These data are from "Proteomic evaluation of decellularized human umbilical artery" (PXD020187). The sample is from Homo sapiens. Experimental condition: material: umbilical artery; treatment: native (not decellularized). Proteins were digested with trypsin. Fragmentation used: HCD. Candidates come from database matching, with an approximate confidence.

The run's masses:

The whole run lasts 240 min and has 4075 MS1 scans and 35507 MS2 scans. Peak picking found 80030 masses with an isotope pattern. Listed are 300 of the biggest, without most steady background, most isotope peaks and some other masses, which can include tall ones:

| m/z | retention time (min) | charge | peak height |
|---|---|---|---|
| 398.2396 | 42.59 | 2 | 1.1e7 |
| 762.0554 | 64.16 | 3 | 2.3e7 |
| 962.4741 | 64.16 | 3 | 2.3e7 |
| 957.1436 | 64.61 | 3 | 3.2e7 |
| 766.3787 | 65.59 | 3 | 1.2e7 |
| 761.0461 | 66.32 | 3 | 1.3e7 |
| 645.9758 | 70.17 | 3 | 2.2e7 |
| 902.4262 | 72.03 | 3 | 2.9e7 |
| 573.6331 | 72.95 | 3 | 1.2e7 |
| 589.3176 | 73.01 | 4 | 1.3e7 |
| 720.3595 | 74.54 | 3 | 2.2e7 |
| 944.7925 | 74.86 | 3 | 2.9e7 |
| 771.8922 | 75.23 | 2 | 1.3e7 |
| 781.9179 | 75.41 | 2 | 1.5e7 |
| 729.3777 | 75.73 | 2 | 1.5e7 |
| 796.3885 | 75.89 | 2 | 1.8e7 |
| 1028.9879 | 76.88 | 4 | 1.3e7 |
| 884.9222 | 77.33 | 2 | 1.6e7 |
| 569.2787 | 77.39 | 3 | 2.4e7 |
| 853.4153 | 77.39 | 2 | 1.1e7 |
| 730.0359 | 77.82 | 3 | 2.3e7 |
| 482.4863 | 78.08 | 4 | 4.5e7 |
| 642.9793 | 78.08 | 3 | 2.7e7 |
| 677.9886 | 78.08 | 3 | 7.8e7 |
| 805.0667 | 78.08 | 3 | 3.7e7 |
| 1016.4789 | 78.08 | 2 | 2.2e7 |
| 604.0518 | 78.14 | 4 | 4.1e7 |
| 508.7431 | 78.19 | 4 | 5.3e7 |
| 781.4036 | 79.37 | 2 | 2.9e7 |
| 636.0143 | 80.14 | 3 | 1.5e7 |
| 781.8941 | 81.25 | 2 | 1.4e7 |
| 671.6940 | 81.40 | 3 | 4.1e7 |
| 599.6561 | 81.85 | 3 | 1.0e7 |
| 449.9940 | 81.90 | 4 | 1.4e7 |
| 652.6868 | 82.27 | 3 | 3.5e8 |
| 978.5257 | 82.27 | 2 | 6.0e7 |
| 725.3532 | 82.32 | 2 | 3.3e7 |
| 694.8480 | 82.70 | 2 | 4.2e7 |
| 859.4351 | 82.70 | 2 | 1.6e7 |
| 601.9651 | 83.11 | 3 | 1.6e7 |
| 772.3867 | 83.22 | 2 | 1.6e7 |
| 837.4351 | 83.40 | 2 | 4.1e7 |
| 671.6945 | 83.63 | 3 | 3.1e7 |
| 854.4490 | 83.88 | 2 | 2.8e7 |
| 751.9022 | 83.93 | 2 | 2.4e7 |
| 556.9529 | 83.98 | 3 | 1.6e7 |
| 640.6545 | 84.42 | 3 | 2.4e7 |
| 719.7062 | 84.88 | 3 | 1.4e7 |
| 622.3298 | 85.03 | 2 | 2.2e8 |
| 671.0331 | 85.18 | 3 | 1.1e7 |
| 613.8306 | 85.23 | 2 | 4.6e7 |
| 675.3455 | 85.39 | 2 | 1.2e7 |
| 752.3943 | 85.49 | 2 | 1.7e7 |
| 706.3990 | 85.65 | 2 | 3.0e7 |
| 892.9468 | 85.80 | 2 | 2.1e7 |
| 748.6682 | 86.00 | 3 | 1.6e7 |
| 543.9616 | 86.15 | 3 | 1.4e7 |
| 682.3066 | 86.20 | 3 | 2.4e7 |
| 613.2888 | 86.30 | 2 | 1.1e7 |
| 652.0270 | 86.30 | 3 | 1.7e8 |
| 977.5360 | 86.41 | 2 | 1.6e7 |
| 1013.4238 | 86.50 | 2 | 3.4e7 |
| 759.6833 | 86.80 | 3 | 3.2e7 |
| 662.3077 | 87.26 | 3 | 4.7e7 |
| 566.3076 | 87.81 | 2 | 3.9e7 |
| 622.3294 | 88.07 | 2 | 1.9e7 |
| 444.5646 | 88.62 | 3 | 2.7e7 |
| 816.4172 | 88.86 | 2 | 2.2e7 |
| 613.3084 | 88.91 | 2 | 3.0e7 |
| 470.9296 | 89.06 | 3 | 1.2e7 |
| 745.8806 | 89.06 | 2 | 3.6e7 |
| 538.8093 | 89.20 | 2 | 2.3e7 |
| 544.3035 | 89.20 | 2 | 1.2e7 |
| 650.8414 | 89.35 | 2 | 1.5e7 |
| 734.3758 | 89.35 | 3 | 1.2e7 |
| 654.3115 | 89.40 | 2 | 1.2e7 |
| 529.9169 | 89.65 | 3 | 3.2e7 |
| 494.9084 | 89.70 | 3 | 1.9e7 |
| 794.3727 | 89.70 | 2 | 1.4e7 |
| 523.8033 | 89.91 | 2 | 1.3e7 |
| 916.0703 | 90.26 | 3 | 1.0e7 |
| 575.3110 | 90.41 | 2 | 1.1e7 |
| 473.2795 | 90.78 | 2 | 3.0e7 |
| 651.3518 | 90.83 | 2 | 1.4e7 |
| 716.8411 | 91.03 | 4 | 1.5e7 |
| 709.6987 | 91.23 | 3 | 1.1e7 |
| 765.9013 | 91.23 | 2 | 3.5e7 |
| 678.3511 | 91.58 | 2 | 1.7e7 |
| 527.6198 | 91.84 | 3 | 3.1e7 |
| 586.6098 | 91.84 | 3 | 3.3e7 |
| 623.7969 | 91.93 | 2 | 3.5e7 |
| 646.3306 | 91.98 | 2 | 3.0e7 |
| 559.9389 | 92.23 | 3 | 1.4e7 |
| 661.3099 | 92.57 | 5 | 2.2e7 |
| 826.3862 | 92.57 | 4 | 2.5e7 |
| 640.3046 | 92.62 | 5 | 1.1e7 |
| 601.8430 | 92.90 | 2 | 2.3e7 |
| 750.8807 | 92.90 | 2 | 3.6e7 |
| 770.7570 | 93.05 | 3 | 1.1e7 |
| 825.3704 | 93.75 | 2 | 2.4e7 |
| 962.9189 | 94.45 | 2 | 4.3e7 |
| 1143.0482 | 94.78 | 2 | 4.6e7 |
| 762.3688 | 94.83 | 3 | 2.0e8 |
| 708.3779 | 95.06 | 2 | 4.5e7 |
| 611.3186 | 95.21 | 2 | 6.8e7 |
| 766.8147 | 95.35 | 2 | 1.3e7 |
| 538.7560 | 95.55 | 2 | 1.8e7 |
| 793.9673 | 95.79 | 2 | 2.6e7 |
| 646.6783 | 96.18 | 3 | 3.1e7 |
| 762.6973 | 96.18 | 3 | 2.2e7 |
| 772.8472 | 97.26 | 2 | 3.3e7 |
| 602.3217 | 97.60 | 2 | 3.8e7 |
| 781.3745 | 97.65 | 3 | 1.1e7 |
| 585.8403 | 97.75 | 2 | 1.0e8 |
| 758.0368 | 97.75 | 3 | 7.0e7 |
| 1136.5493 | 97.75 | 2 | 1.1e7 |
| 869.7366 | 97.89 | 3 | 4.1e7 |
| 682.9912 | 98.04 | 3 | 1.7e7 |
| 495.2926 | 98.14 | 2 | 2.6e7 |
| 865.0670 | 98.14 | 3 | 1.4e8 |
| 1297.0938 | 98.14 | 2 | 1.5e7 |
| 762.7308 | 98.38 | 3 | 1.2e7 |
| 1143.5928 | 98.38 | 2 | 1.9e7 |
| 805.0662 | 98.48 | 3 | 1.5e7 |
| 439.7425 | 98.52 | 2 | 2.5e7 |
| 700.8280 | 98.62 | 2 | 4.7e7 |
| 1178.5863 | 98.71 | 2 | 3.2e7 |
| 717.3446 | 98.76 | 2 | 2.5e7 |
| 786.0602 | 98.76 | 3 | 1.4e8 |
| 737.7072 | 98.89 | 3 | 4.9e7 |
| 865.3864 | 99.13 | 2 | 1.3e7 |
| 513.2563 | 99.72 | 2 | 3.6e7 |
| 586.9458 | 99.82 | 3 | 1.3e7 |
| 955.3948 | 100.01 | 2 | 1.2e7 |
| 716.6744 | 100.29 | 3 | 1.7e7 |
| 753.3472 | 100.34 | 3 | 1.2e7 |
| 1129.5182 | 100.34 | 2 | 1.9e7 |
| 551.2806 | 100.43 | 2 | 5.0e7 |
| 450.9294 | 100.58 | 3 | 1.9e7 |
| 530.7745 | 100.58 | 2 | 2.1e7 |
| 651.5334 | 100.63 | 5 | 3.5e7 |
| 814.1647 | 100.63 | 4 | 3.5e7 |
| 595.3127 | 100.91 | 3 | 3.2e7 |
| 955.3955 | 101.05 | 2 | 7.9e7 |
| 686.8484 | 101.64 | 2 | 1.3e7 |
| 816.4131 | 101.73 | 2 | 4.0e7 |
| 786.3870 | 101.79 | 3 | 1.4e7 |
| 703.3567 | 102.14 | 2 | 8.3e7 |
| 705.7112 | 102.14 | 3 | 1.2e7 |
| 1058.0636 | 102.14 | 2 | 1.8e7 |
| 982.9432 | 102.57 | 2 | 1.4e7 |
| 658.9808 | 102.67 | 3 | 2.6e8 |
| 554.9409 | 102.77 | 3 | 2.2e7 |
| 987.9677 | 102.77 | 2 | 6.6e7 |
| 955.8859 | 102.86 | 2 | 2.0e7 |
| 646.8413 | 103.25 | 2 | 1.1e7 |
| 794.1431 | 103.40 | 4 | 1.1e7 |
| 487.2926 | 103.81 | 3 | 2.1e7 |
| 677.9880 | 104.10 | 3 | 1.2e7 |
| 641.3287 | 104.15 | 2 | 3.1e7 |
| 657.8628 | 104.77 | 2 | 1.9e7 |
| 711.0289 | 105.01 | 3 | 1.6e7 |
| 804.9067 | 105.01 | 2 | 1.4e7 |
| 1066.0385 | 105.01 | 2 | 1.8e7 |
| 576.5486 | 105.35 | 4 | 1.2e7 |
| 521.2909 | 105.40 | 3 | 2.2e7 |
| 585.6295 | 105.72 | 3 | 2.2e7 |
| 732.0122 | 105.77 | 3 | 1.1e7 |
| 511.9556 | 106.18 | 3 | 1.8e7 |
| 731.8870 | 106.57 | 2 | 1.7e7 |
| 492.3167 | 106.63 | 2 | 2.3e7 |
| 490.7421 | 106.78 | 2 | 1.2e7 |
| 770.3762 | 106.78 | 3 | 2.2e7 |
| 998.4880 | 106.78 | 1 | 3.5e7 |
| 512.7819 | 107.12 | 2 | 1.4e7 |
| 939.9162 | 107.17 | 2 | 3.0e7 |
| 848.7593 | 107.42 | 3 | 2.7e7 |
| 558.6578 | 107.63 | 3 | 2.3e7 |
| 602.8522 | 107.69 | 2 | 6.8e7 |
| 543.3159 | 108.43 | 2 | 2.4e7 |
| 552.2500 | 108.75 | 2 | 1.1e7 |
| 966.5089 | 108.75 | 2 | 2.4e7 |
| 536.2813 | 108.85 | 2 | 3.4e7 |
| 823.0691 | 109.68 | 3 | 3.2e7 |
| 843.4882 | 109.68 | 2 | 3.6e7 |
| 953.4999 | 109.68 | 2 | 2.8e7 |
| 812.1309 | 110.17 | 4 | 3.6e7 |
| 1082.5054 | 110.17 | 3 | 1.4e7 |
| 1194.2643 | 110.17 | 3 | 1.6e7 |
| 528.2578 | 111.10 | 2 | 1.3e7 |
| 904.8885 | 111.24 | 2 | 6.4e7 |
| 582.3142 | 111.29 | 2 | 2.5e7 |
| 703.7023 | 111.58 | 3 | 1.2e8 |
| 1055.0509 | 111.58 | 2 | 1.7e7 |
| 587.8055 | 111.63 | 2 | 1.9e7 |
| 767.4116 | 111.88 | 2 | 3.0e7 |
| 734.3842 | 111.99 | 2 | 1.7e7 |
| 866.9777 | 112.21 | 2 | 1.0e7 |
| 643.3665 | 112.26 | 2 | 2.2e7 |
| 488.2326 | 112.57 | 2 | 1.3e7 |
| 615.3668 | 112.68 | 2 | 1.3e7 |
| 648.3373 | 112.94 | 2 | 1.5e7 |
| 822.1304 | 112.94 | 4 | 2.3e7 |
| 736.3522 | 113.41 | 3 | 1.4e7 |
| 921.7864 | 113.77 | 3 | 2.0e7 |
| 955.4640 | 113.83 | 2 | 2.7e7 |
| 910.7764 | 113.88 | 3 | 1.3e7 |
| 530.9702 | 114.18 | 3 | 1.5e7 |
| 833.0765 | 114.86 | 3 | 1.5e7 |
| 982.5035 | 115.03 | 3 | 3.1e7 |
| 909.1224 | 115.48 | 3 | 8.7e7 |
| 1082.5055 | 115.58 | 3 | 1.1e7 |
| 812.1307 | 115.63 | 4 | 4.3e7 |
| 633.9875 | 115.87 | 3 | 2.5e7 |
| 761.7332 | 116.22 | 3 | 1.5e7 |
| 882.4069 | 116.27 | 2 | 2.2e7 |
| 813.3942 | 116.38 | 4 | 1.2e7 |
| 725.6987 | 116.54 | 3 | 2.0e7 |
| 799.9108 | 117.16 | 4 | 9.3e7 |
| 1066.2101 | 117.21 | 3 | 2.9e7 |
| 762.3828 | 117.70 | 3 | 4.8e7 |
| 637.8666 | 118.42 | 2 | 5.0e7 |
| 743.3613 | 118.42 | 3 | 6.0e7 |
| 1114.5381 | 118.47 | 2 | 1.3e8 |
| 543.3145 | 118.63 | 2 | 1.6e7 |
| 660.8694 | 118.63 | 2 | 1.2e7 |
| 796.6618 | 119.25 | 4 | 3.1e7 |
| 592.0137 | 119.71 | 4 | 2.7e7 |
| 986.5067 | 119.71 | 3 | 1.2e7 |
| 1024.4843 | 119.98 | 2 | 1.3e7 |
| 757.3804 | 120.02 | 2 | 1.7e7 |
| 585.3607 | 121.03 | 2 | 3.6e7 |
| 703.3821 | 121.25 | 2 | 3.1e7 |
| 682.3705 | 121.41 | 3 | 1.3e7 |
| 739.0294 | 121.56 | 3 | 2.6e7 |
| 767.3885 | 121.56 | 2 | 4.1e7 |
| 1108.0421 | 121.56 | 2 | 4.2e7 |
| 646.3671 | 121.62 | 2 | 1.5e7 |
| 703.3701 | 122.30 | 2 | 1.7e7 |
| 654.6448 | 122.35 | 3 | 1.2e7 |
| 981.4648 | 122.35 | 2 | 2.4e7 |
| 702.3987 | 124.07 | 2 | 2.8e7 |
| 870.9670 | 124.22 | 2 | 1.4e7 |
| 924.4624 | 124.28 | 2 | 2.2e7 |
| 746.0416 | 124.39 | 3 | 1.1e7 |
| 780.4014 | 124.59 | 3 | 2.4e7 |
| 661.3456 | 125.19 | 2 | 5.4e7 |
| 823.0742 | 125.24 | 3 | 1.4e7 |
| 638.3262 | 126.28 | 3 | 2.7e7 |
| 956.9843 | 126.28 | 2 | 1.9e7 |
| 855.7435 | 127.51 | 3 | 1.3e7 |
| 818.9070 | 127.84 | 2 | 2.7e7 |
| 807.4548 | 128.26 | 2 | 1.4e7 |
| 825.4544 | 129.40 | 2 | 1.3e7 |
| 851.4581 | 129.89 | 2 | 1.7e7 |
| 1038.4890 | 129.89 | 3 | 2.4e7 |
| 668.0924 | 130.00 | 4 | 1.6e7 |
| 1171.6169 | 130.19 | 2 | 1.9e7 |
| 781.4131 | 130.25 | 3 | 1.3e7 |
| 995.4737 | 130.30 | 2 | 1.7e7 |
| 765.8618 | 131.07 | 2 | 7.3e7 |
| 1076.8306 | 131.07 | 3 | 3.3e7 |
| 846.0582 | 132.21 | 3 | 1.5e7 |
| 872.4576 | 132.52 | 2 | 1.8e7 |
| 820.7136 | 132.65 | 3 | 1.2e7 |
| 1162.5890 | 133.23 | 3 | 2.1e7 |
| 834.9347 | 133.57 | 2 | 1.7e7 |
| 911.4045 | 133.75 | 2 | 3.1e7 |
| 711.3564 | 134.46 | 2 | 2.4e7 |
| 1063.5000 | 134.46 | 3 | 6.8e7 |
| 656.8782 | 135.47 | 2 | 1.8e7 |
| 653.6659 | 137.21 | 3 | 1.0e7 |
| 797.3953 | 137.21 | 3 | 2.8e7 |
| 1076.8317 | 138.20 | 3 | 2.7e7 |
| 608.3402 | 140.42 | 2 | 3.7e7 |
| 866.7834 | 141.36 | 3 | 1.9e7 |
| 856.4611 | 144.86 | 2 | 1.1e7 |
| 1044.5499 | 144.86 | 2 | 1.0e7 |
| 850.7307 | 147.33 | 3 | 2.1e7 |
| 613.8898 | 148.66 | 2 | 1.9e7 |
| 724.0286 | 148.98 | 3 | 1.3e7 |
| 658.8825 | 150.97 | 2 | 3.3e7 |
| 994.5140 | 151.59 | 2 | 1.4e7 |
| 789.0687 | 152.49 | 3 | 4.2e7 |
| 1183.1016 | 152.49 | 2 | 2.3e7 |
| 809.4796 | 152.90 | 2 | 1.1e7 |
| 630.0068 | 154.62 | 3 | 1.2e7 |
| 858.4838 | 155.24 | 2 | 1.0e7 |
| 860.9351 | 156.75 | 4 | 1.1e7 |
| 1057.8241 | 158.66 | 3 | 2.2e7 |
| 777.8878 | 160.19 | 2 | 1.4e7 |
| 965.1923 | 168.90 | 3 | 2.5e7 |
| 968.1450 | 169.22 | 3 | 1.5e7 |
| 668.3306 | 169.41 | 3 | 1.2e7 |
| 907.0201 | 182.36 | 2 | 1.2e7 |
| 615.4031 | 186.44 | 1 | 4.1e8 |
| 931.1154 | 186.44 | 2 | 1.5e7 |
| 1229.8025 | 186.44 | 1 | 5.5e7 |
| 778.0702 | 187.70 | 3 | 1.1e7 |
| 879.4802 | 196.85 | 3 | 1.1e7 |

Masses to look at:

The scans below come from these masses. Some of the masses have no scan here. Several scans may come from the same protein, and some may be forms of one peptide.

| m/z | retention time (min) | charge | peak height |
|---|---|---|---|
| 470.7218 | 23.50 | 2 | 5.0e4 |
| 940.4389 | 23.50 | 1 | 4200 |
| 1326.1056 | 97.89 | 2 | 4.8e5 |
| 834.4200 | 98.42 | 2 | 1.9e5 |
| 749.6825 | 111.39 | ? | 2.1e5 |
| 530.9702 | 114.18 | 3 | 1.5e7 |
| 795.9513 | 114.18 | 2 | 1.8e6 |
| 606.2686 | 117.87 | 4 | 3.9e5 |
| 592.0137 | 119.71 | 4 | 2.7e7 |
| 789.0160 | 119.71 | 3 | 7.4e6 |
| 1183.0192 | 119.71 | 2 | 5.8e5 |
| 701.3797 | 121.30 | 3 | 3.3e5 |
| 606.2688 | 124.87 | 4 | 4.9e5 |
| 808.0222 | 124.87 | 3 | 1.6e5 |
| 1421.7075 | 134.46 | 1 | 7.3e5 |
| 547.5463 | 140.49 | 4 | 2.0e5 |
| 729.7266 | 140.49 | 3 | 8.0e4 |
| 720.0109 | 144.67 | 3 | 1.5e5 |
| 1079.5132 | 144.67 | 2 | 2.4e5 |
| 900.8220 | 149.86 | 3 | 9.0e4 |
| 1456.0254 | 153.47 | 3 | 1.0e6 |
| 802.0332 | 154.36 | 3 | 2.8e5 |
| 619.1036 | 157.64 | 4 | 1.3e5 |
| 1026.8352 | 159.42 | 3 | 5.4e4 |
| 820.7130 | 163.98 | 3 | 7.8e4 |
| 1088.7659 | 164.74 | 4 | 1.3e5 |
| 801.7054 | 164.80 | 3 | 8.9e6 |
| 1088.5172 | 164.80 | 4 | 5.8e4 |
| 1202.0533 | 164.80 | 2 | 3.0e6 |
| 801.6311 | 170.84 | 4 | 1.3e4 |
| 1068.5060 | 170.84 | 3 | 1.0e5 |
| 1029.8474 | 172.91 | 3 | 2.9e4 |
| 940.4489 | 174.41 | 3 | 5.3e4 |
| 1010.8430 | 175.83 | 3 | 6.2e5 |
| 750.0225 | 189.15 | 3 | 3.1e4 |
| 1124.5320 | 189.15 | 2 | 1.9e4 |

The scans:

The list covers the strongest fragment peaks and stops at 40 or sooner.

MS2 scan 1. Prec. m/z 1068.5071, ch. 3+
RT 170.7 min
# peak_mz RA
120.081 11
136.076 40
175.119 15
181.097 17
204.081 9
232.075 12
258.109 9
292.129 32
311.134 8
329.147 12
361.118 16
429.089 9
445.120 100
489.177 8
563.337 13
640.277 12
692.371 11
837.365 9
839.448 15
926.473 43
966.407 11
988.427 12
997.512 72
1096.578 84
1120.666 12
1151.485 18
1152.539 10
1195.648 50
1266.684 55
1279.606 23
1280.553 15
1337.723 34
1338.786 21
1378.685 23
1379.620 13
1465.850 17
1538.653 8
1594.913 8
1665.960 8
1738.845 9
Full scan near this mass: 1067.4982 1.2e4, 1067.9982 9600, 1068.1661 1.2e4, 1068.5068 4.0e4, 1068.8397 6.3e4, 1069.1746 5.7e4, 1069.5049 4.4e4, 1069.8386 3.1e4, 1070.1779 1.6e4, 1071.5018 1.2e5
Ions assigned: 175.119 = y1, 563.337 = y4, 692.371 = y5, 839.448 = y6, 926.473 = y7, 997.512 = y8, 1096.578 = y9, 1195.648 = y10, 1266.684 = y11, 1337.723 = y12, 292.129 = b2, 837.365 = b6, 966.407 = b7, 1151.485 = b9, 640.277 = b10^2+, 1538.653 = b12, 204.081 = int C(+57.02)A-CO, 232.075 = int C(+57.02)A, 258.109 = int EQ, 311.134 = int AEQ-H2O, 329.147 = int AEQ, 361.118 = int C(+57.02)AE, 489.177 = int C(+57.02)AEQ, 120.081 = F immonium, 136.076 = Y immonium
Sequence: YQFNFHEGQQVC(+57.02)AEQAAVVASFEQLFR, probability 0.99

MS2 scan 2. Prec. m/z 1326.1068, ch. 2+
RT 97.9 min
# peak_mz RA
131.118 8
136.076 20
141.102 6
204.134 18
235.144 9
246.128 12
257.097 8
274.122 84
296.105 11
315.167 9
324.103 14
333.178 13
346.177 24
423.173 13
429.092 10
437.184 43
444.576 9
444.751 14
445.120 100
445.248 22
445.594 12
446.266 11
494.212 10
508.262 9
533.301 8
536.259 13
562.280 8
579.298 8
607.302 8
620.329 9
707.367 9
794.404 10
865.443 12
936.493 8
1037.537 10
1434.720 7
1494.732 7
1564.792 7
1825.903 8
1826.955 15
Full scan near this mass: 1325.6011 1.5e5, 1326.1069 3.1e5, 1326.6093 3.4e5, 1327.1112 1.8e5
Ions assigned: 204.134 = y1, 333.178 = y2, 446.266 = y3, 533.301 = y4, 620.329 = y5, 707.367 = y6, 794.404 = y7, 865.443 = y8, 274.122 = b2, 437.184 = b3, 536.259 = b4, 607.302 = b5, 315.167 = y2-H2O, 246.128 = a2, 508.262 = a4, 324.103 = int C(+57.02)Y, 423.173 = int C(+57.02)YV, 494.212 = int C(+57.02)YVA, 136.076 = Y immonium
Sequence: LC(+57.02)YVALDFEQEM(+15.99)ATVASSSSLEK(+57.02), probability 0.35; alternatively anything else, probability 0.65

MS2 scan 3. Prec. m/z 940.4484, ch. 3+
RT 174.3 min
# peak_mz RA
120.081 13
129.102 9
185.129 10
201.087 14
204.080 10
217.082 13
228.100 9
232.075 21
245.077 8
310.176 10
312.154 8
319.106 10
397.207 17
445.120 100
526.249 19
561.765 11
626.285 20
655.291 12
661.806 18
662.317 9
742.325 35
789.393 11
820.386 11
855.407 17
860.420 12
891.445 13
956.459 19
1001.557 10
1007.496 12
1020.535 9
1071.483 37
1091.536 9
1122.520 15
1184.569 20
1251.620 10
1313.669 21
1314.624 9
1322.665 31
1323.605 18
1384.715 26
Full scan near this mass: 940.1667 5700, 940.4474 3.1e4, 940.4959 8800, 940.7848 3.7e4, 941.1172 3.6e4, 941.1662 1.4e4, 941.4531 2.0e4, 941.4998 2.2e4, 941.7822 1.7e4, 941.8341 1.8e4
Ions assigned: 310.176 = y2, 397.207 = y3, 526.249 = y4, 655.291 = y5, 742.325 = y6, 855.407 = y7, 956.459 = y8, 1071.483 = y9, 1184.569 = y10, 232.075 = b2, 319.106 = b3, 789.393 = b7, 860.420 = b8, 1007.496 = b9, 1122.520 = b10, 561.765 = b10^2+, 626.285 = b11^2+, 661.806 = b12^2+, 129.102 = y1-H2O, 204.080 = a2, 185.129 = int LA, 201.087 = int EA, 217.082 = int DT, 245.077 = int DE, 120.081 = F immonium
Sequence: AC(+57.02)SLAK(+57.02)TAFDEAIAELDTLSEESYK, probability 0.70; alternatively anything else, probability 0.30

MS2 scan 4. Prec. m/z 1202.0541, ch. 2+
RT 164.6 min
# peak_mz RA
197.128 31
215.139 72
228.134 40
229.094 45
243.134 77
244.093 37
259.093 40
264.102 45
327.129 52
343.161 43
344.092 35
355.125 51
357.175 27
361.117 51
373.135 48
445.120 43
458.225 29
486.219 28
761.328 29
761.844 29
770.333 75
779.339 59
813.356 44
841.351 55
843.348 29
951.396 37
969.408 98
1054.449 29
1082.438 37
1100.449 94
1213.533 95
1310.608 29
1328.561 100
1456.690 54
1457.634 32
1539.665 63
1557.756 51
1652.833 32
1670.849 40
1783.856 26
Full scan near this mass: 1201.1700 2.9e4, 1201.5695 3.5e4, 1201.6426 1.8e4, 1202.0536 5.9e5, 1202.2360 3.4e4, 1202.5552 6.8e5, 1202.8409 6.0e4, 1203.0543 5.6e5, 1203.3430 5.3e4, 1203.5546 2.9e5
Ions assigned: 264.102 = y2, 259.093 = b2, 373.135 = b3, 486.219 = b4, 841.351 = b7, 969.408 = b8, 1100.449 = b9, 1213.533 = b10, 1328.561 = b11, 779.339 = b13^2+, 361.117 = y3-NH3, 355.125 = b3-H2O, 951.396 = b8-H2O, 1082.438 = b9-H2O, 1539.665 = b13-H2O, 770.333 = b13-H2O^2+, 458.225 = a4, 813.356 = a7, 197.128 = int TL-H2O, 215.139 = int TL, 228.134 = int NL, 229.094 = int NN, 243.134 = int LE, 244.093 = int EN, 357.175 = int ENL
Sequence: EENLSMHQMLDQTLLELNNM, probability 0.99

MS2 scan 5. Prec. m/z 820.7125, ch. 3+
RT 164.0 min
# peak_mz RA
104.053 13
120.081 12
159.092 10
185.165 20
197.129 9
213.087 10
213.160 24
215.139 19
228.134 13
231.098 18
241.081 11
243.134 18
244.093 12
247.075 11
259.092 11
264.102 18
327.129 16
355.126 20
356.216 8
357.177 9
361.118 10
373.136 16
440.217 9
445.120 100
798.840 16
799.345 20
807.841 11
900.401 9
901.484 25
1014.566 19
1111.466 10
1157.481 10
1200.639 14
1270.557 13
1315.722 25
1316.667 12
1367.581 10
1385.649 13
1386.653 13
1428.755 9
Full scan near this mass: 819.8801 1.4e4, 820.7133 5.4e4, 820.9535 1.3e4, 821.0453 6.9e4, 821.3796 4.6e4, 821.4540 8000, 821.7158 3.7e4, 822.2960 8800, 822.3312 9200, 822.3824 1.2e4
Ions assigned: 264.102 = y2, 259.092 = b2, 373.136 = b3, 1157.481 = b9, 1270.557 = b10, 807.841 = b13^2+, 247.075 = y2-NH3, 361.118 = y3-NH3, 241.081 = b2-H2O, 355.126 = b3-H2O, 1367.581 = b11-H2O, 798.840 = b13-H2O^2+, 799.345 = b13-NH3^2+, 231.098 = a2, 356.216 = int LLE, 357.177 = int ENL, 104.053 = M immonium
Sequence: EENLSMH(+57.02)QMLDQTLLELNNM, probability 0.35; alternatively anything else, probability 0.65

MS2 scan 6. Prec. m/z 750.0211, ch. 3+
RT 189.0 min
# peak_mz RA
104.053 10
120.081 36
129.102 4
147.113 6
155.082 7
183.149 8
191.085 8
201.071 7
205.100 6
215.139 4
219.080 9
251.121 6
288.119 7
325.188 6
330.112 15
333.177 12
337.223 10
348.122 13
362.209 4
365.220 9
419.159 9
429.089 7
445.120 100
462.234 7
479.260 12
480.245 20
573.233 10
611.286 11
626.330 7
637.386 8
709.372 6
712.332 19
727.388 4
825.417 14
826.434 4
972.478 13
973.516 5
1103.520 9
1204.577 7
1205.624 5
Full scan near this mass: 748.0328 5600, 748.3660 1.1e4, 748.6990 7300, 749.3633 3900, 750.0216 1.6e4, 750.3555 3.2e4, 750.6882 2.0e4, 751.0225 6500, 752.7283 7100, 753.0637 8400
Ions assigned: 147.113 = y1, 333.177 = y3, 480.245 = y4, 611.286 = y5, 712.332 = y6, 825.417 = y7, 972.478 = y8, 1103.520 = y9, 1204.577 = y10, 219.080 = b2, 348.122 = b3, 419.159 = b4, 573.233 = b6, 129.102 = y1-H2O, 462.234 = y4-H2O, 201.071 = b2-H2O, 330.112 = b3-H2O, 191.085 = a2, 155.082 = int PG, 215.139 = int LT, 288.119 = int SEA, 325.188 = int PIN, 362.209 = int FLT, 365.220 = int PGPI, 479.260 = int PGPIN, 626.330 = int PGPINF, 104.053 = M immonium, 120.081 = F immonium
Sequence: MSEAPGPINFTMFLTMFGEK, probability 0.99

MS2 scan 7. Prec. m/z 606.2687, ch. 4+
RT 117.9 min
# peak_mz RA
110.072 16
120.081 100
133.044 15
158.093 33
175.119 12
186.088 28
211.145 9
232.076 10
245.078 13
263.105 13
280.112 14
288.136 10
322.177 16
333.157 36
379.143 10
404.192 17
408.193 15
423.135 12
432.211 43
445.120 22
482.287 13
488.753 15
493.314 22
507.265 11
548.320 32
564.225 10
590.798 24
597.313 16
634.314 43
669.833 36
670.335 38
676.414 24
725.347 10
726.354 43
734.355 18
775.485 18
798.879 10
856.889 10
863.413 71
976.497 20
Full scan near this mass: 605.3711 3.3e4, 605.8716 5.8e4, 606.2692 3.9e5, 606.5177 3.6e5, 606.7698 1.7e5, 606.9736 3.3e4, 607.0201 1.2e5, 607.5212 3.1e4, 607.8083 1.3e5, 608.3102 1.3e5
Ions assigned: 175.119 = y1, 482.287 = y3, 597.313 = y4, 726.354 = y5, 863.413 = y6, 432.211 = y6^2+, 976.497 = y7, 488.753 = y7^2+, 590.798 = y9^2+, 634.314 = y10^2+, 669.833 = y11^2+, 734.355 = y12^2+, 798.879 = y13^2+, 186.088 = b2, 333.157 = b3, 404.192 = b4, 564.225 = b5, 725.347 = y12-H2O^2+, 158.093 = a2, 232.076 = int AC(+57.02), 245.078 = int DE, 263.105 = int FD, 379.143 = int FAC(+57.02), 423.135 = int C(+57.02)FD, 110.072 = H immonium, 120.081 = F immonium, 133.044 = C(cam) immonium, 670.335 = y11^2+ 13C
Sequence: NAFAC(+57.02)FDEEASGFIHEDH(+57.02)LR, probability 0.70; alternatively anything else, probability 0.30

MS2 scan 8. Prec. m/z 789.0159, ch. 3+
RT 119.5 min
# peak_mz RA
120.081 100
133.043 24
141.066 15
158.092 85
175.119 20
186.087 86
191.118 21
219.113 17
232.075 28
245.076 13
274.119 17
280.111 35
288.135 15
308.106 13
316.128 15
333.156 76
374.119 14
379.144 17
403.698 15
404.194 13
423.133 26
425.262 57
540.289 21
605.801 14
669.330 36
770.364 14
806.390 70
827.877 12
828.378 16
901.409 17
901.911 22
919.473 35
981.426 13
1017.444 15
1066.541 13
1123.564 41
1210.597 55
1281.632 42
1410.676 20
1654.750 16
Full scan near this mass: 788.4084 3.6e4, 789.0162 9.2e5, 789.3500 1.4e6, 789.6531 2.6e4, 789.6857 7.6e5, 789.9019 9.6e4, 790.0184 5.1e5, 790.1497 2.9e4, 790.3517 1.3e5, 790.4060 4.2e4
Ions assigned: 175.119 = y1, 425.262 = y3, 540.289 = y4, 669.330 = y5, 806.390 = y6, 403.698 = y6^2+, 919.473 = y7, 1066.541 = y8, 1123.564 = y9, 1210.597 = y10, 605.801 = y10^2+, 1281.632 = y11, 1410.676 = y12, 770.364 = y13^2+, 1654.750 = y14, 827.877 = y14^2+, 901.409 = y15^2+, 981.426 = y16^2+, 186.087 = b2, 333.156 = b3, 404.194 = b4, 316.128 = b3-NH3, 158.092 = a2, 191.118 = int AF-CO, 219.113 = int AF, 232.075 = int AC(+57.02), 245.076 = int DE, 280.111 = int C(+57.02)F-CO, 308.106 = int C(+57.02)F, 374.119 = int DEE, 379.144 = int FAC(+57.02), 423.133 = int C(+57.02)FD, 120.081 = F immonium, 133.043 = C(cam) immonium, 828.378 = y14^2+ 13C, 901.911 = y15^2+ 13C
Sequence: NAFAC(+57.02)FDEEASGFIHEDHLR, probability 0.99

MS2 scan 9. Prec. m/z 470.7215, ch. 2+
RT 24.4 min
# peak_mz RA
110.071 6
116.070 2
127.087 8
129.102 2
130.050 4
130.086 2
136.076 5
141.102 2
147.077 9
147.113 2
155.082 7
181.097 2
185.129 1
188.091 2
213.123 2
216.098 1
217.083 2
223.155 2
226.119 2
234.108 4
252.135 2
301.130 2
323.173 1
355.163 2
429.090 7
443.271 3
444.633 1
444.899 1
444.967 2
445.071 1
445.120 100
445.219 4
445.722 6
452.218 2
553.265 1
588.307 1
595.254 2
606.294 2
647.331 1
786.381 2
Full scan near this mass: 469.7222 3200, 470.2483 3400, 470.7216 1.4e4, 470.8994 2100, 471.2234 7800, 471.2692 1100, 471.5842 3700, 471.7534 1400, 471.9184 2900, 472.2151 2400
Ions assigned: 147.077 = y1, 234.108 = y2, 155.082 = b2, 252.135 = b3, 606.294 = b6, 130.050 = y1-NH3, 216.098 = y2-H2O, 217.083 = y2-NH3, 127.087 = a2
Sequence: GPPPQETSQ, probability 0.99

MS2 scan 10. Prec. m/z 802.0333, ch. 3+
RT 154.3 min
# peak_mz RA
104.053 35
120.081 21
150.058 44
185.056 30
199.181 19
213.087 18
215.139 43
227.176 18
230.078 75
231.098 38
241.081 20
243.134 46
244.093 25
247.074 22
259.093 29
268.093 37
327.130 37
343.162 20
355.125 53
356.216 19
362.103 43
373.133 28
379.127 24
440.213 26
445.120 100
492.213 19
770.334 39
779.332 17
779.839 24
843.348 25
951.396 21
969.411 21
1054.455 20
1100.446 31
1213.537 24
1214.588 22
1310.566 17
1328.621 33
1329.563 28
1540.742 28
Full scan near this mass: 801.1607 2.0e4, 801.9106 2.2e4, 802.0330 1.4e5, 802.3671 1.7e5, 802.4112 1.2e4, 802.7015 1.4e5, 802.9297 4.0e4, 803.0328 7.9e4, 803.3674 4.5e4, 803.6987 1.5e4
Ions assigned: 150.058 = y1, 379.127 = y3, 492.213 = y4, 259.093 = b2, 373.133 = b3, 969.411 = b8, 1100.446 = b9, 1213.537 = b10, 779.332 = b13^2+, 247.074 = y2-H2O, 362.103 = y3-NH3, 241.081 = b2-H2O, 355.125 = b3-H2O, 951.396 = b8-H2O, 1310.566 = b11-H2O, 770.334 = b13-H2O^2+, 231.098 = a2, 199.181 = int LL-CO, 215.139 = int TL, 227.176 = int LL, 230.078 = int NN(+0.98), 243.134 = int LE, 244.093 = int EN, 343.162 = int LNN(+0.98), 356.216 = int LLE, 104.053 = M immonium, 779.839 = b13^2+ 13C
Sequence: EENLSMHQMLDQTLLELNN(+0.98)M, probability 0.45; alternatively EENLSMHQMLDQTLLELN(+0.98)NM, probability 0.45
Too few site-determining ions to place the modification firmly.

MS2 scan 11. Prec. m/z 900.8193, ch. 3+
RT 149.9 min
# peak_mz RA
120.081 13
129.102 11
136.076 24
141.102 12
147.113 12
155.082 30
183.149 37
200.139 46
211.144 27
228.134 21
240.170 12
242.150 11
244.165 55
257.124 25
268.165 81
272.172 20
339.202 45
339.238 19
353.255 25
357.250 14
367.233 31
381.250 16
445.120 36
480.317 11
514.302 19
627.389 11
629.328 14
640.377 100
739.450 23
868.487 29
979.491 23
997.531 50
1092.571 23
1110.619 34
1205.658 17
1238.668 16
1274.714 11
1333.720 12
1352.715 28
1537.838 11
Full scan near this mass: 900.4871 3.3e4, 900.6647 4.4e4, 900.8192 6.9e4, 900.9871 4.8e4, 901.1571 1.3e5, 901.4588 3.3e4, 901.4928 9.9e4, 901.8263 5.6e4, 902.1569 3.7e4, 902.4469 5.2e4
Ions assigned: 272.172 = y2, 640.377 = y6, 739.450 = y7, 868.487 = y8, 997.531 = y9, 1110.619 = y10, 1238.668 = y11, 1352.715 = y12, 1537.838 = y13, 211.144 = b2, 268.165 = b3, 381.250 = b4, 480.317 = b5, 627.389 = b6, 183.149 = a2, 240.170 = a3, 353.255 = a4, 155.082 = int PG, 242.150 = int QL, 367.233 = int PGLV, 514.302 = int PGLVF, 120.081 = F immonium, 136.076 = Y immonium
Sequence: LPGLVFLYMEK(+57.02)NQLEEVPSALPR, probability 0.85; alternatively anything else, probability 0.15

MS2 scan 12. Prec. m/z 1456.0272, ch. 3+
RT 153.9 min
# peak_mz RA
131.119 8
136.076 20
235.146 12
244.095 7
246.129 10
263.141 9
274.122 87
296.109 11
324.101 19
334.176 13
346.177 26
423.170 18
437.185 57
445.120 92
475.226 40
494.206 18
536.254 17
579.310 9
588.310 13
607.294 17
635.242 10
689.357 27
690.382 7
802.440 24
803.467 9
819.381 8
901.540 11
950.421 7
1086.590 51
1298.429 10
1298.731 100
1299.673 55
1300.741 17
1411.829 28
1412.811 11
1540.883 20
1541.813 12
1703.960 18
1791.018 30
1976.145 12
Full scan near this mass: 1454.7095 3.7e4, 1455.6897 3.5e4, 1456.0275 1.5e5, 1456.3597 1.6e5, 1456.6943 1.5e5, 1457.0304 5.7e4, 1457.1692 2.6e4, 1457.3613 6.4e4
Ions assigned: 475.226 = y4, 588.310 = y5, 689.357 = y6, 802.440 = y7, 1086.590 = y10, 274.122 = b2, 437.185 = b3, 536.254 = b4, 607.294 = b5, 246.129 = a2, 334.176 = int YVA, 423.170 = int C(+57.02)YV, 494.206 = int C(+57.02)YVA, 136.076 = Y immonium
Sequence: LC(+57.02)YVALDFEQEM(+15.99)ATVASSSSLEKSYELPDGQVITIGNER, probability 0.60; alternatively anything else, probability 0.40

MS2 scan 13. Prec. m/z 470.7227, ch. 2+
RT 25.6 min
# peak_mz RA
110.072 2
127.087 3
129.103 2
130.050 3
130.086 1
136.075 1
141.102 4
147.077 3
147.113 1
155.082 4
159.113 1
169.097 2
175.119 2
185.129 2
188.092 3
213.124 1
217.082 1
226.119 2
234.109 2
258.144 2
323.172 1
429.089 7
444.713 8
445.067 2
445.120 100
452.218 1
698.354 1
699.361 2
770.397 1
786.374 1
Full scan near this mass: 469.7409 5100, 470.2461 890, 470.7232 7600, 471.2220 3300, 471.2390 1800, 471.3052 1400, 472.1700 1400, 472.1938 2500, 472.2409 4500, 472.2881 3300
The same precursor as scan 9. The peaks in common include that scan's b2, y1 and y2.
Ions assigned: 147.077 = y1, 234.109 = y2, 786.374 = y7, 155.082 = b2, 130.050 = y1-NH3, 217.082 = y2-NH3, 127.087 = a2
Sequence: GPPPQETSQ, probability 0.90

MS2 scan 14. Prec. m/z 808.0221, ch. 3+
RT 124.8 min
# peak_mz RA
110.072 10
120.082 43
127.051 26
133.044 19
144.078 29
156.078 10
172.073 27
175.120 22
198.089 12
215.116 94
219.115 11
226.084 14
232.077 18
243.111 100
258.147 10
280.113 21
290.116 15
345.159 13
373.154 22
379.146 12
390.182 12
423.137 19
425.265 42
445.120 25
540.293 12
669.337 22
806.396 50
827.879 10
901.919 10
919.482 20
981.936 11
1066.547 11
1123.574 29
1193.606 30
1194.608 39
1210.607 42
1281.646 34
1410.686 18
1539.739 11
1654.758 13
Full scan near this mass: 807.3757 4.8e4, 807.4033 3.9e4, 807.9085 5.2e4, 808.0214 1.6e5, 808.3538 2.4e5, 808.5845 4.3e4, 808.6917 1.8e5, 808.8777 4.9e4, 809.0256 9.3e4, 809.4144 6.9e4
Compared with scan 8, this peptide measures about 57.02 Da heavier. Recurring here: scan 8's y7, y8, y9, y10, y11, y12, y14 and y14^2+. Shifted by that mass: that scan's b2 to 243.111, b3 to 390.182.
Ions assigned: 175.120 = y1, 425.265 = y3, 540.293 = y4, 669.337 = y5, 806.396 = y6, 919.482 = y7, 1066.547 = y8, 1123.574 = y9, 1210.607 = y10, 1281.646 = y11, 1410.686 = y12, 1539.739 = y13, 1654.758 = y14, 827.879 = y14^2+, 172.073 = b1, 243.111 = b2, 390.182 = b3, 226.084 = b2-NH3, 373.154 = b3-NH3, 144.078 = a1, 215.116 = a2, 219.115 = int AF, 232.077 = int AC(+57.02), 379.146 = int FAC(+57.02), 423.137 = int C(+57.02)FD, 110.072 = H immonium, 120.082 = F immonium, 133.044 = C(cam) immonium
Sequence: (+57.02)-NAFAC(+57.02)FDEEASGFIHEDHLR, probability 0.85; alternatively anything else, probability 0.15

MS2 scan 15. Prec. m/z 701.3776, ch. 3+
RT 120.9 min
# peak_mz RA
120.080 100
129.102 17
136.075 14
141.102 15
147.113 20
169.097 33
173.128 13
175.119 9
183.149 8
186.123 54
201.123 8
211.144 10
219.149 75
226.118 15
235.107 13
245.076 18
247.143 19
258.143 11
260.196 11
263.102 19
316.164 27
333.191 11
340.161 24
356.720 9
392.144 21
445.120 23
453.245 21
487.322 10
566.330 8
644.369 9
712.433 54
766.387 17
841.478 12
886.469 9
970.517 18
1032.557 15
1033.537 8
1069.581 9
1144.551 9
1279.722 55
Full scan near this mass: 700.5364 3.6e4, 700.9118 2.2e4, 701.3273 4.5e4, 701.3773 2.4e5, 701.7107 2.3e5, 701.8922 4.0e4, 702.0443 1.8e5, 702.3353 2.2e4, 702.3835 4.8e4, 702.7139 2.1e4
Ions assigned: 147.113 = y1, 260.196 = y2, 487.322 = y4, 712.433 = y6, 356.720 = y6^2+, 841.478 = y7, 970.517 = y8, 1069.581 = y9, 1279.722 = y11, 247.143 = b2, 1033.537 = b8, 129.102 = y1-H2O, 219.149 = a2, 183.149 = int PL-CO, 211.144 = int PL, 226.118 = int PQ, 235.107 = int FD-CO, 245.076 = int DE, 263.102 = int FD, 333.191 = int FK(+57.02), 340.161 = int PQN, 392.144 = int FDE, 453.245 = int PQNL, 566.330 = int PQNLI, 120.080 = F immonium
Sequence: VFDEFK(+57.02)PLVEEPQNLIK, probability 0.55; alternatively (+57.02)-VFDEFKPLVEEPQNLIK, probability 0.05; alternatively VFDE(+57.02)FKPLVEEPQNLIK, probability 0.05; alternatively anything else, probability 0.35
Too few site-determining ions to place the modification firmly.

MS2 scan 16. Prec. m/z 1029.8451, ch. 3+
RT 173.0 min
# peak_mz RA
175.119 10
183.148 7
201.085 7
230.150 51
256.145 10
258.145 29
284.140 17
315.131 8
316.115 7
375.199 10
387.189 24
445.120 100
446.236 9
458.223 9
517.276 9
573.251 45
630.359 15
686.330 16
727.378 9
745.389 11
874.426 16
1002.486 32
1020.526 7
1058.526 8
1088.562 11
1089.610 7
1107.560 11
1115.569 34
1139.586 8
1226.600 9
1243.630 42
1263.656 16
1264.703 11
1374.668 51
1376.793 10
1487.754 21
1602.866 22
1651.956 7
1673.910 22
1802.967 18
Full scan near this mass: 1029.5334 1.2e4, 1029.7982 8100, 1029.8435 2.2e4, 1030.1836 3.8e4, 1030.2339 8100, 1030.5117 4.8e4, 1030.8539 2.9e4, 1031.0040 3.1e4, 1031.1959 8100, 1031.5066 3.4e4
Ions assigned: 175.119 = y1, 727.378 = y5, 1020.526 = y7, 1107.560 = y8, 1263.656 = y10, 1088.562 = y18^2+, 201.085 = b2, 315.131 = b3, 1487.754 = y12-NH3
Sequence: AENNPWVTPIADQFQLGVSH(+57.02)VFEYIR, probability 0.40; alternatively anything else, probability 0.60

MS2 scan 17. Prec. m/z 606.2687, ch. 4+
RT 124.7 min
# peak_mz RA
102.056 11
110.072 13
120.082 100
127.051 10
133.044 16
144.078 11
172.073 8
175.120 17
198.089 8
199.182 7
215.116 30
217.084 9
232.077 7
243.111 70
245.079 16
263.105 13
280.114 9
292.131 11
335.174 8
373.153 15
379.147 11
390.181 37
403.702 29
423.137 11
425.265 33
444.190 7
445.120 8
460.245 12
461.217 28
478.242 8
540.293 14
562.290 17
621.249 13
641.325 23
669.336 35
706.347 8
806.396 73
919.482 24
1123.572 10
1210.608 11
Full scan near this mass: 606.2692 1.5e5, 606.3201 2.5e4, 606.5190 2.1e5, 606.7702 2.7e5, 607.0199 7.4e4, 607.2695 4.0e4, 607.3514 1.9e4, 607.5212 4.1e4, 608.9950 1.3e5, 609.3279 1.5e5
The same neutral mass as scan 14, at another charge and at about the same time. Recurring here: that scan's y1, y3, y4, y5, y6, y7, y9 and y10.
Ions assigned: 175.120 = y1, 425.265 = y3, 540.293 = y4, 669.336 = y5, 335.174 = y5^2+, 806.396 = y6, 403.702 = y6^2+, 919.482 = y7, 460.245 = y7^2+, 1123.572 = y9, 562.290 = y9^2+, 1210.608 = y10, 641.325 = y11^2+, 172.073 = b1, 243.111 = b2, 390.181 = b3, 461.217 = b4, 621.249 = b5, 373.153 = b3-NH3, 444.190 = b4-NH3, 144.078 = a1, 215.116 = a2, 217.084 = int DE-CO, 232.077 = int AC(+57.02), 245.079 = int DE, 263.105 = int FD, 292.131 = int SGF, 379.147 = int FAC(+57.02), 423.137 = int C(+57.02)FD, 102.056 = E immonium, 110.072 = H immonium, 120.082 = F immonium, 133.044 = C(cam) immonium
Sequence: (+57.02)-NAFAC(+57.02)FDEEASGFIHEDHLR, probability 0.90

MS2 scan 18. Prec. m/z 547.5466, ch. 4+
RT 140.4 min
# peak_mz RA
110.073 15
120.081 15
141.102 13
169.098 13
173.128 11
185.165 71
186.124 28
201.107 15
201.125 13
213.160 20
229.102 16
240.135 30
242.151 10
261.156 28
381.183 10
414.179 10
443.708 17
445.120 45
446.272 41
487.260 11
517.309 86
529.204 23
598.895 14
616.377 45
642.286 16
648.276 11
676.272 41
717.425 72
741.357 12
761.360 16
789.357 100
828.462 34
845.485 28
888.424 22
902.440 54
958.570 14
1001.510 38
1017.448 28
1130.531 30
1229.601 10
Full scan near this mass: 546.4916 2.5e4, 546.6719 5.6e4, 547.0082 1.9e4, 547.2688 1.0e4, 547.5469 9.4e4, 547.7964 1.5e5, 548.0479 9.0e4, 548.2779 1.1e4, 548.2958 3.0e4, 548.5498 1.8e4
Ions assigned: 261.156 = y2, 446.272 = y3, 517.309 = y4, 616.377 = y5, 717.425 = y6, 845.485 = y7, 958.570 = y8, 213.160 = b2, 741.357 = b6, 888.424 = b7, 1001.510 = b8, 1229.601 = b10, 828.462 = y7-NH3, 185.165 = a2, 173.128 = int TV-CO, 201.107 = int PM-CO, 201.125 = int TV, 229.102 = int PM, 242.151 = int LQ, 414.179 = int FEH, 529.204 = int DFEH, 110.073 = H immonium, 120.081 = F immonium
Sequence: VLDFEHFLPMLQTVAK(+57.02)NK, probability 0.85; alternatively VLDFEHFLPMLQTVAKNK(+57.02), probability 0.05
Too few site-determining ions to place the modification firmly.

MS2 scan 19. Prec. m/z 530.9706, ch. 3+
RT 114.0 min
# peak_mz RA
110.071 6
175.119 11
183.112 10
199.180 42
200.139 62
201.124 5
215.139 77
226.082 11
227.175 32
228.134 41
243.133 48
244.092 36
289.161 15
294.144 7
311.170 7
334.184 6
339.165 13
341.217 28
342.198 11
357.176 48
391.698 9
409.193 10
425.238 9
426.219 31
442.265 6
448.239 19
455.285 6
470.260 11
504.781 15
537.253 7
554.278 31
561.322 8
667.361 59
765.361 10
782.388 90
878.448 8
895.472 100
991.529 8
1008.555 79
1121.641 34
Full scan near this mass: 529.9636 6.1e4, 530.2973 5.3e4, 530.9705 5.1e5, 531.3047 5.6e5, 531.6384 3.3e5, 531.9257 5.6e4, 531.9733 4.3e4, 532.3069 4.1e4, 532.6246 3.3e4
Ions assigned: 175.119 = y1, 289.161 = y2, 426.219 = y3, 554.278 = y4, 667.361 = y5, 334.184 = y5^2+, 782.388 = y6, 391.698 = y6^2+, 895.472 = y7, 448.239 = y7^2+, 1008.555 = y8, 504.781 = y8^2+, 1121.641 = y9, 561.322 = y9^2+, 243.133 = b2, 357.176 = b3, 470.260 = b4, 409.193 = y3-NH3, 537.253 = y4-NH3, 765.361 = y6-NH3, 878.448 = y7-NH3, 991.529 = y8-NH3, 339.165 = b3-H2O, 215.139 = a2, 442.265 = a4, 199.180 = int LL-CO, 200.139 = int NL-CO, 226.082 = int EN-H2O, 227.175 = int LL, 228.134 = int NL, 244.092 = int EN, 341.217 = int NLL, 455.285 = int LLLD, 110.071 = H immonium
Sequence: LENLLLLDLQHNR, probability 0.99

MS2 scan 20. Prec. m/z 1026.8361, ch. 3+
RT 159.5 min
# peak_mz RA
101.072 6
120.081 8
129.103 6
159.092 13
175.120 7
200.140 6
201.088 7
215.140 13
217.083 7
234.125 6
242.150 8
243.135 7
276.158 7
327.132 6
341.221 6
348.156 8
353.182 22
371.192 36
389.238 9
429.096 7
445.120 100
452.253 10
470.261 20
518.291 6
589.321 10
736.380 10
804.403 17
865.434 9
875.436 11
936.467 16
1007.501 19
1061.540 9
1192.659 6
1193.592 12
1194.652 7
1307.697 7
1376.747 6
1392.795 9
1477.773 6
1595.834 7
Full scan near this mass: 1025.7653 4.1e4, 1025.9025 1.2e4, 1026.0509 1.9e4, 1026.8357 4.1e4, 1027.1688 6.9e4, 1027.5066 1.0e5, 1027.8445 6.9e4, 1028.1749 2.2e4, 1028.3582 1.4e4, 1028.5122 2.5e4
Ions assigned: 276.158 = y2, 389.238 = y3, 518.291 = y4, 589.321 = y5, 736.380 = y6, 865.434 = y7, 936.467 = y8, 1007.501 = y9, 1193.592 = y10, 243.135 = b2, 371.192 = b3, 470.261 = b4, 129.103 = y1-H2O, 353.182 = b3-H2O, 452.253 = b4-H2O, 215.140 = a2, 201.088 = int EA, 217.083 = int SE, 242.150 = int LQ, 341.221 = int LQV, 348.156 = int AEF, 101.072 = Q immonium, 120.081 = F immonium, 159.092 = W immonium
Sequence: ELQVLQGSLETSAQSEANWAAEFAELEK, probability 0.90

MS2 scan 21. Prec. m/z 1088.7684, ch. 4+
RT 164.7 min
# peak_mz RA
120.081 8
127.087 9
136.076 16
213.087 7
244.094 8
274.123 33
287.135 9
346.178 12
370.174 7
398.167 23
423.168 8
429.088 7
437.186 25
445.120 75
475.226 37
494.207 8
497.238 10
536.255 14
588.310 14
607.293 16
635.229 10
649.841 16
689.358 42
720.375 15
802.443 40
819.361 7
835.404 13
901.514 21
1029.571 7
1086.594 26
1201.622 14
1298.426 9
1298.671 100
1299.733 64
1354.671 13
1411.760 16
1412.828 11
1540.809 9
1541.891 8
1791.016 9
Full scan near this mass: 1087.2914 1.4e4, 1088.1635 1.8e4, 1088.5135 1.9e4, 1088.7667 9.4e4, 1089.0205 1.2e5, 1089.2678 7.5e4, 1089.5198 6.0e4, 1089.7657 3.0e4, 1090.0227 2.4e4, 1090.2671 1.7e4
Ions assigned: 475.226 = y4, 588.310 = y5, 689.358 = y6, 802.443 = y7, 901.514 = y8, 1029.571 = y9, 1086.594 = y10, 1201.622 = y11, 1298.671 = y12, 649.841 = y12^2+, 1411.760 = y13, 1540.809 = y14, 274.123 = b2, 437.186 = b3, 536.255 = b4, 607.293 = b5, 720.375 = b6, 835.404 = b7, 287.135 = y2-NH3, 213.087 = int PD, 244.094 = int NE, 398.167 = int PDGQ, 423.168 = int C(+57.02)YV, 494.207 = int C(+57.02)YVA, 497.238 = int PDGQV, 120.081 = F immonium, 136.076 = Y immonium
Sequence: LC(+57.02)YVALDFEQ(+0.98)EMATVASSSSLEKSYELPDGQVITIGNER selected as M+1, probability 0.50; alternatively LC(+57.02)YVALDFEQEMATVASSSSLEKSYELPDGQVITIGNER selected as M+2, probability 0.35
The extra dalton could be deamidation or an isotope peak.

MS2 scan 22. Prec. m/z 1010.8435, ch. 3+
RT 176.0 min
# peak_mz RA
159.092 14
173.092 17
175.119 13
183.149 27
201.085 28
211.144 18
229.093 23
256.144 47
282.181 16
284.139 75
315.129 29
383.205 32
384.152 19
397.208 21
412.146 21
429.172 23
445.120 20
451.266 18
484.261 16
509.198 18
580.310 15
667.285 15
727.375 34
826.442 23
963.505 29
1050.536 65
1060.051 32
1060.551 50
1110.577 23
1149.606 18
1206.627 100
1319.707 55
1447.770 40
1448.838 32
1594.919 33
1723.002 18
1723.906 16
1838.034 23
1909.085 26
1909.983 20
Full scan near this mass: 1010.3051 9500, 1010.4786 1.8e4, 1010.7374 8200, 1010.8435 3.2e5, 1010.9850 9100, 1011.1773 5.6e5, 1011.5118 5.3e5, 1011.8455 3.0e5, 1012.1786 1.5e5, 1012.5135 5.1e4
Ions assigned: 175.119 = y1, 451.266 = y3, 580.310 = y4, 727.375 = y5, 826.442 = y6, 963.505 = y7, 1050.536 = y8, 1149.606 = y9, 1206.627 = y10, 1319.707 = y11, 1447.770 = y12, 1060.051 = y18^2+, 1110.577 = y19^2+, 201.085 = b2, 315.129 = b3, 429.172 = b4, 412.146 = b4-NH3, 509.198 = b5-NH3, 173.092 = a2, 183.149 = int PI-CO, 211.144 = int PI, 229.093 = int NN, 256.144 = int PW-CO, 282.181 = int PIA, 284.139 = int PW, 383.205 = int PWV, 397.208 = int PIAD, 159.092 = W immonium, 1060.551 = y18^2+ 13C
Sequence: AENNPWVTPIADQFQLGVSHVFEYIR, probability 0.99

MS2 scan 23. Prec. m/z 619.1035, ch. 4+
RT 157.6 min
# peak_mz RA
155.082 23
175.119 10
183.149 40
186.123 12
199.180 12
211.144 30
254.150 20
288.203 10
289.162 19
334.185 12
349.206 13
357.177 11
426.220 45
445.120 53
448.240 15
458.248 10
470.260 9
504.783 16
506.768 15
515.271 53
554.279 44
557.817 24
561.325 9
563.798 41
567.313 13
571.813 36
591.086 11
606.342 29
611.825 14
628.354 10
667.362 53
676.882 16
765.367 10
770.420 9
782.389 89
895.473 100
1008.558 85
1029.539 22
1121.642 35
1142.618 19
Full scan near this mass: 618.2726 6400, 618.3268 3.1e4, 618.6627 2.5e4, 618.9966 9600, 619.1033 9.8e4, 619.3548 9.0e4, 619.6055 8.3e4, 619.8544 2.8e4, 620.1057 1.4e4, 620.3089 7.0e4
Relative to scan 19, the neutral mass is about 882.49 Da heavier. Recurring here: that scan's y5^2+, y6, y7, y7^2+, y8, y8^2+, y9 and y9^2+.
Ions assigned: 175.119 = y1, 289.162 = y2, 426.220 = y3, 554.279 = y4, 667.362 = y5, 334.185 = y5^2+, 782.389 = y6, 895.473 = y7, 448.240 = y7^2+, 1008.558 = y8, 504.783 = y8^2+, 1121.642 = y9, 561.325 = y9^2+, 211.144 = b2, 676.882 = b12^2+, 765.367 = y6-NH3, 611.825 = b11-NH3^2+, 183.149 = a2, 155.082 = int PG, 254.150 = int PGV, 357.177 = int LEN, 470.260 = int LENL
Sequence: IPPGVFSK(+57.02)LENLLLLDLQHNR, probability 0.55; alternatively IPPGVFSKLE(+57.02)NLLLLDLQHNR, probability 0.05; alternatively anything else, probability 0.40
Too few site-determining ions to place the modification firmly.

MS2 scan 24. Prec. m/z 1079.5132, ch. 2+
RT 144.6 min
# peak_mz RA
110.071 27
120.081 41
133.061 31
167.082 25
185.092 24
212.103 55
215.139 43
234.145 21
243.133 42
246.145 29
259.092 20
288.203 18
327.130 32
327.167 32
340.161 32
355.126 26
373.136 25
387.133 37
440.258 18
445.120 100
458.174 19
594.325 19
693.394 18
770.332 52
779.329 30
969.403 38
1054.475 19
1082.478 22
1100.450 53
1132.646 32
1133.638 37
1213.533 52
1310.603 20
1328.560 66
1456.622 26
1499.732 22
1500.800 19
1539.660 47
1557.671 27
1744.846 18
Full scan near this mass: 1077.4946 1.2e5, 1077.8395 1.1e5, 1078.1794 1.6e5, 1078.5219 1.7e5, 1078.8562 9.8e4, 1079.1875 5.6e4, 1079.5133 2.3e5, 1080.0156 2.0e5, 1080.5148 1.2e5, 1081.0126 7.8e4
Relative to scan 4, this peptide measures about 245.08 Da lighter. Shared peaks include scan 4's b2, b3, b8, b9, b10 and b11.
Ions assigned: 133.061 = y1, 246.145 = y2, 259.092 = b2, 373.136 = b3, 969.403 = b8, 1100.450 = b9, 1213.533 = b10, 1328.560 = b11, 1456.622 = b12, 1557.671 = b13, 355.126 = b3-H2O, 1539.660 = b13-H2O, 770.332 = b13-H2O^2+, 215.139 = int TL, 243.133 = int LE, 110.071 = H immonium
Sequence: EENLSMHQMLDQTLLELN, probability 0.99

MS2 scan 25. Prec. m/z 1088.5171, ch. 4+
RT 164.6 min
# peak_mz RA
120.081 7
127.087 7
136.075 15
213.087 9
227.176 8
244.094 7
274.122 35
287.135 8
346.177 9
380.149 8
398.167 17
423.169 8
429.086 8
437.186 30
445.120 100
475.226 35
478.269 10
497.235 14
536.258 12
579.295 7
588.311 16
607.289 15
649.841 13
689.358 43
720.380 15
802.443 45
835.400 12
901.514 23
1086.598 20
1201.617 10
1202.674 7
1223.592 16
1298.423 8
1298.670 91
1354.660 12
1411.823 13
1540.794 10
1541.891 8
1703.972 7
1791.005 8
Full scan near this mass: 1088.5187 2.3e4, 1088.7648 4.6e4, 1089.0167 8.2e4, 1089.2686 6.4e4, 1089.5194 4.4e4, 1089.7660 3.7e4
Ions assigned: 475.226 = y4, 588.311 = y5, 689.358 = y6, 802.443 = y7, 901.514 = y8, 1086.598 = y10, 1201.617 = y11, 1298.670 = y12, 649.841 = y12^2+, 1540.794 = y14, 274.122 = b2, 437.186 = b3, 536.258 = b4, 607.289 = b5, 720.380 = b6, 835.400 = b7, 287.135 = y2-NH3, 579.295 = a5, 213.087 = int PD, 244.094 = int NE, 380.149 = int SYE, 398.167 = int PDGQ, 423.169 = int C(+57.02)YV, 497.235 = int PDGQV, 120.081 = F immonium, 136.075 = Y immonium
Sequence: LC(+57.02)YVALDFEQ(+0.98)EMATVASSSSLEKSYELPDGQVITIGNER, probability 0.50; alternatively LC(+57.02)YVALDFEQEMATVASSSSLEKSYELPDGQVITIGNER selected as M+1, probability 0.40
The extra dalton could be deamidation or an isotope peak.

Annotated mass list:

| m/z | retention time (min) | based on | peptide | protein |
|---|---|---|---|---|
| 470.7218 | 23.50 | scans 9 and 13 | GPPPQETSQ | MYH11 |
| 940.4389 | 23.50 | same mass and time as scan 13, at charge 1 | GPPPQETSQ | MYH11 |
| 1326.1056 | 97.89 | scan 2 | LC(+57.02)YVALDFEQEM(+15.99)ATVASSSSLEK(+57.02) (only a guess) | POTEF, if the peptide is right |
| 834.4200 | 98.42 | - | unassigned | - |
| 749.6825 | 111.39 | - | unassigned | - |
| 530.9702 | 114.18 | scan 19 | LENLLLLDLQHNR | PRELP |
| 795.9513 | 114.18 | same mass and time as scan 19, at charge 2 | LENLLLLDLQHNR | PRELP |
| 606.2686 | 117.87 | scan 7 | NAFAC(+57.02)FDEEASGFIHEDH(+57.02)LR (uncertain) | MYL9, if the peptide is right |
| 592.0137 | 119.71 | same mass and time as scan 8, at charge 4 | NAFAC(+57.02)FDEEASGFIHEDHLR | MYL9 |
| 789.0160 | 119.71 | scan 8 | NAFAC(+57.02)FDEEASGFIHEDHLR | MYL9 |
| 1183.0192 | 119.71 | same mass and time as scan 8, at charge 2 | NAFAC(+57.02)FDEEASGFIHEDHLR | MYL9 |
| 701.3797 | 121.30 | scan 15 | VFDEFK(+57.02)PLVEEPQNLIK (uncertain) | ALB, if the peptide is right |
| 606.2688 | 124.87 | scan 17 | (+57.02)-NAFAC(+57.02)FDEEASGFIHEDHLR | MYL9 |
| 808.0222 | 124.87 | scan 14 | (+57.02)-NAFAC(+57.02)FDEEASGFIHEDHLR | MYL9 |
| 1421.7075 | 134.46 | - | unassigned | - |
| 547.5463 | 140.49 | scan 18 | VLDFEHFLPMLQTVAK(+57.02)NK (site uncertain) | MYL6 |
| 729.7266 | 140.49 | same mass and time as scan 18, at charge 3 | VLDFEHFLPMLQTVAK(+57.02)NK (site uncertain) | MYL6 |
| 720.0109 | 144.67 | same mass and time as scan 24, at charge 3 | EENLSMHQMLDQTLLELN | TPM1 (or a close relative) |
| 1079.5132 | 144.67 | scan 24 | EENLSMHQMLDQTLLELN | TPM1 (or a close relative) |
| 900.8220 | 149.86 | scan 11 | LPGLVFLYMEK(+57.02)NQLEEVPSALPR | PRELP |
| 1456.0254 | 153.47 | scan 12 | LC(+57.02)YVALDFEQEM(+15.99)ATVASSSSLEKSYELPDGQVITIGNER (uncertain) | POTEF, if the peptide is right |
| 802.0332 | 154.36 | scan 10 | EENLSMHQMLDQTLLELNN(+0.98)M (site uncertain) | TPM1 (or a close relative) |
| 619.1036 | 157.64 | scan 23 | IPPGVFSK(+57.02)LENLLLLDLQHNR (uncertain) | PRELP, if the peptide is right |
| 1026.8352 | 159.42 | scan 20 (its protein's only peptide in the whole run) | ELQVLQGSLETSAQSEANWAAEFAELEK | HIP1 (rests on one peptide) |
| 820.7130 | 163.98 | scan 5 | EENLSMH(+57.02)QMLDQTLLELNNM (only a guess) | TPM1 (or a close relative), if the peptide is right |
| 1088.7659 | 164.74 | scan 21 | LC(+57.02)YVALDFEQ(+0.98)EMATVASSSSLEKSYELPDGQVITIGNER selected as M+1 (uncertain) | POTEF |
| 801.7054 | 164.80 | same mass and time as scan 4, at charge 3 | EENLSMHQMLDQTLLELNNM | TPM1 (or a close relative) |
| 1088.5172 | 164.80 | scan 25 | LC(+57.02)YVALDFEQ(+0.98)EMATVASSSSLEKSYELPDGQVITIGNER (uncertain) | POTEF |
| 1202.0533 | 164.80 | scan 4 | EENLSMHQMLDQTLLELNNM | TPM1 (or a close relative) |
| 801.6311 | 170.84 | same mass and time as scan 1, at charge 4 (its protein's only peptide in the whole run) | YQFNFHEGQQVC(+57.02)AEQAAVVASFEQLFR | HAPLN3 (rests on one peptide) |
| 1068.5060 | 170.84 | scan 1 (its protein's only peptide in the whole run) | YQFNFHEGQQVC(+57.02)AEQAAVVASFEQLFR | HAPLN3 (rests on one peptide) |
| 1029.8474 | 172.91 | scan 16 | AENNPWVTPIADQFQLGVSH(+57.02)VFEYIR (only a guess) | RSU1, if the peptide is right |
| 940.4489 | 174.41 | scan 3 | AC(+57.02)SLAK(+57.02)TAFDEAIAELDTLSEESYK (uncertain) | YWHAZ, if the peptide is right |
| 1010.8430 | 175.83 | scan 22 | AENNPWVTPIADQFQLGVSHVFEYIR | RSU1 |
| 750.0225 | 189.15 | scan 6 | MSEAPGPINFTMFLTMFGEK | MYL9 |
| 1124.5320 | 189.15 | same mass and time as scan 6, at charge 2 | MSEAPGPINFTMFLTMFGEK | MYL9 |

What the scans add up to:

- Scans 4, 10 and 24: 2 peptides of Isoform 3 of Tropomyosin alpha-1 chain (TPM1, P09493-3). These scans cover residues 265-284 of its 284 residues. Each could also come from a close relative. Scan 5 may belong here too.
- Scans 6, 8, 14 and 17: 2 peptides of Myosin regulatory light polypeptide 9 (MYL9, P24844). These scans cover residues 74-93 and 105-124 of its 172 residues. Scan 7 may belong here too.
- Scans 11 and 19: 2 peptides of Prolargin (PRELP, P51888). These scans cover residues 149-171 and 194-206 of its 382 residues. Scan 23 may belong here too.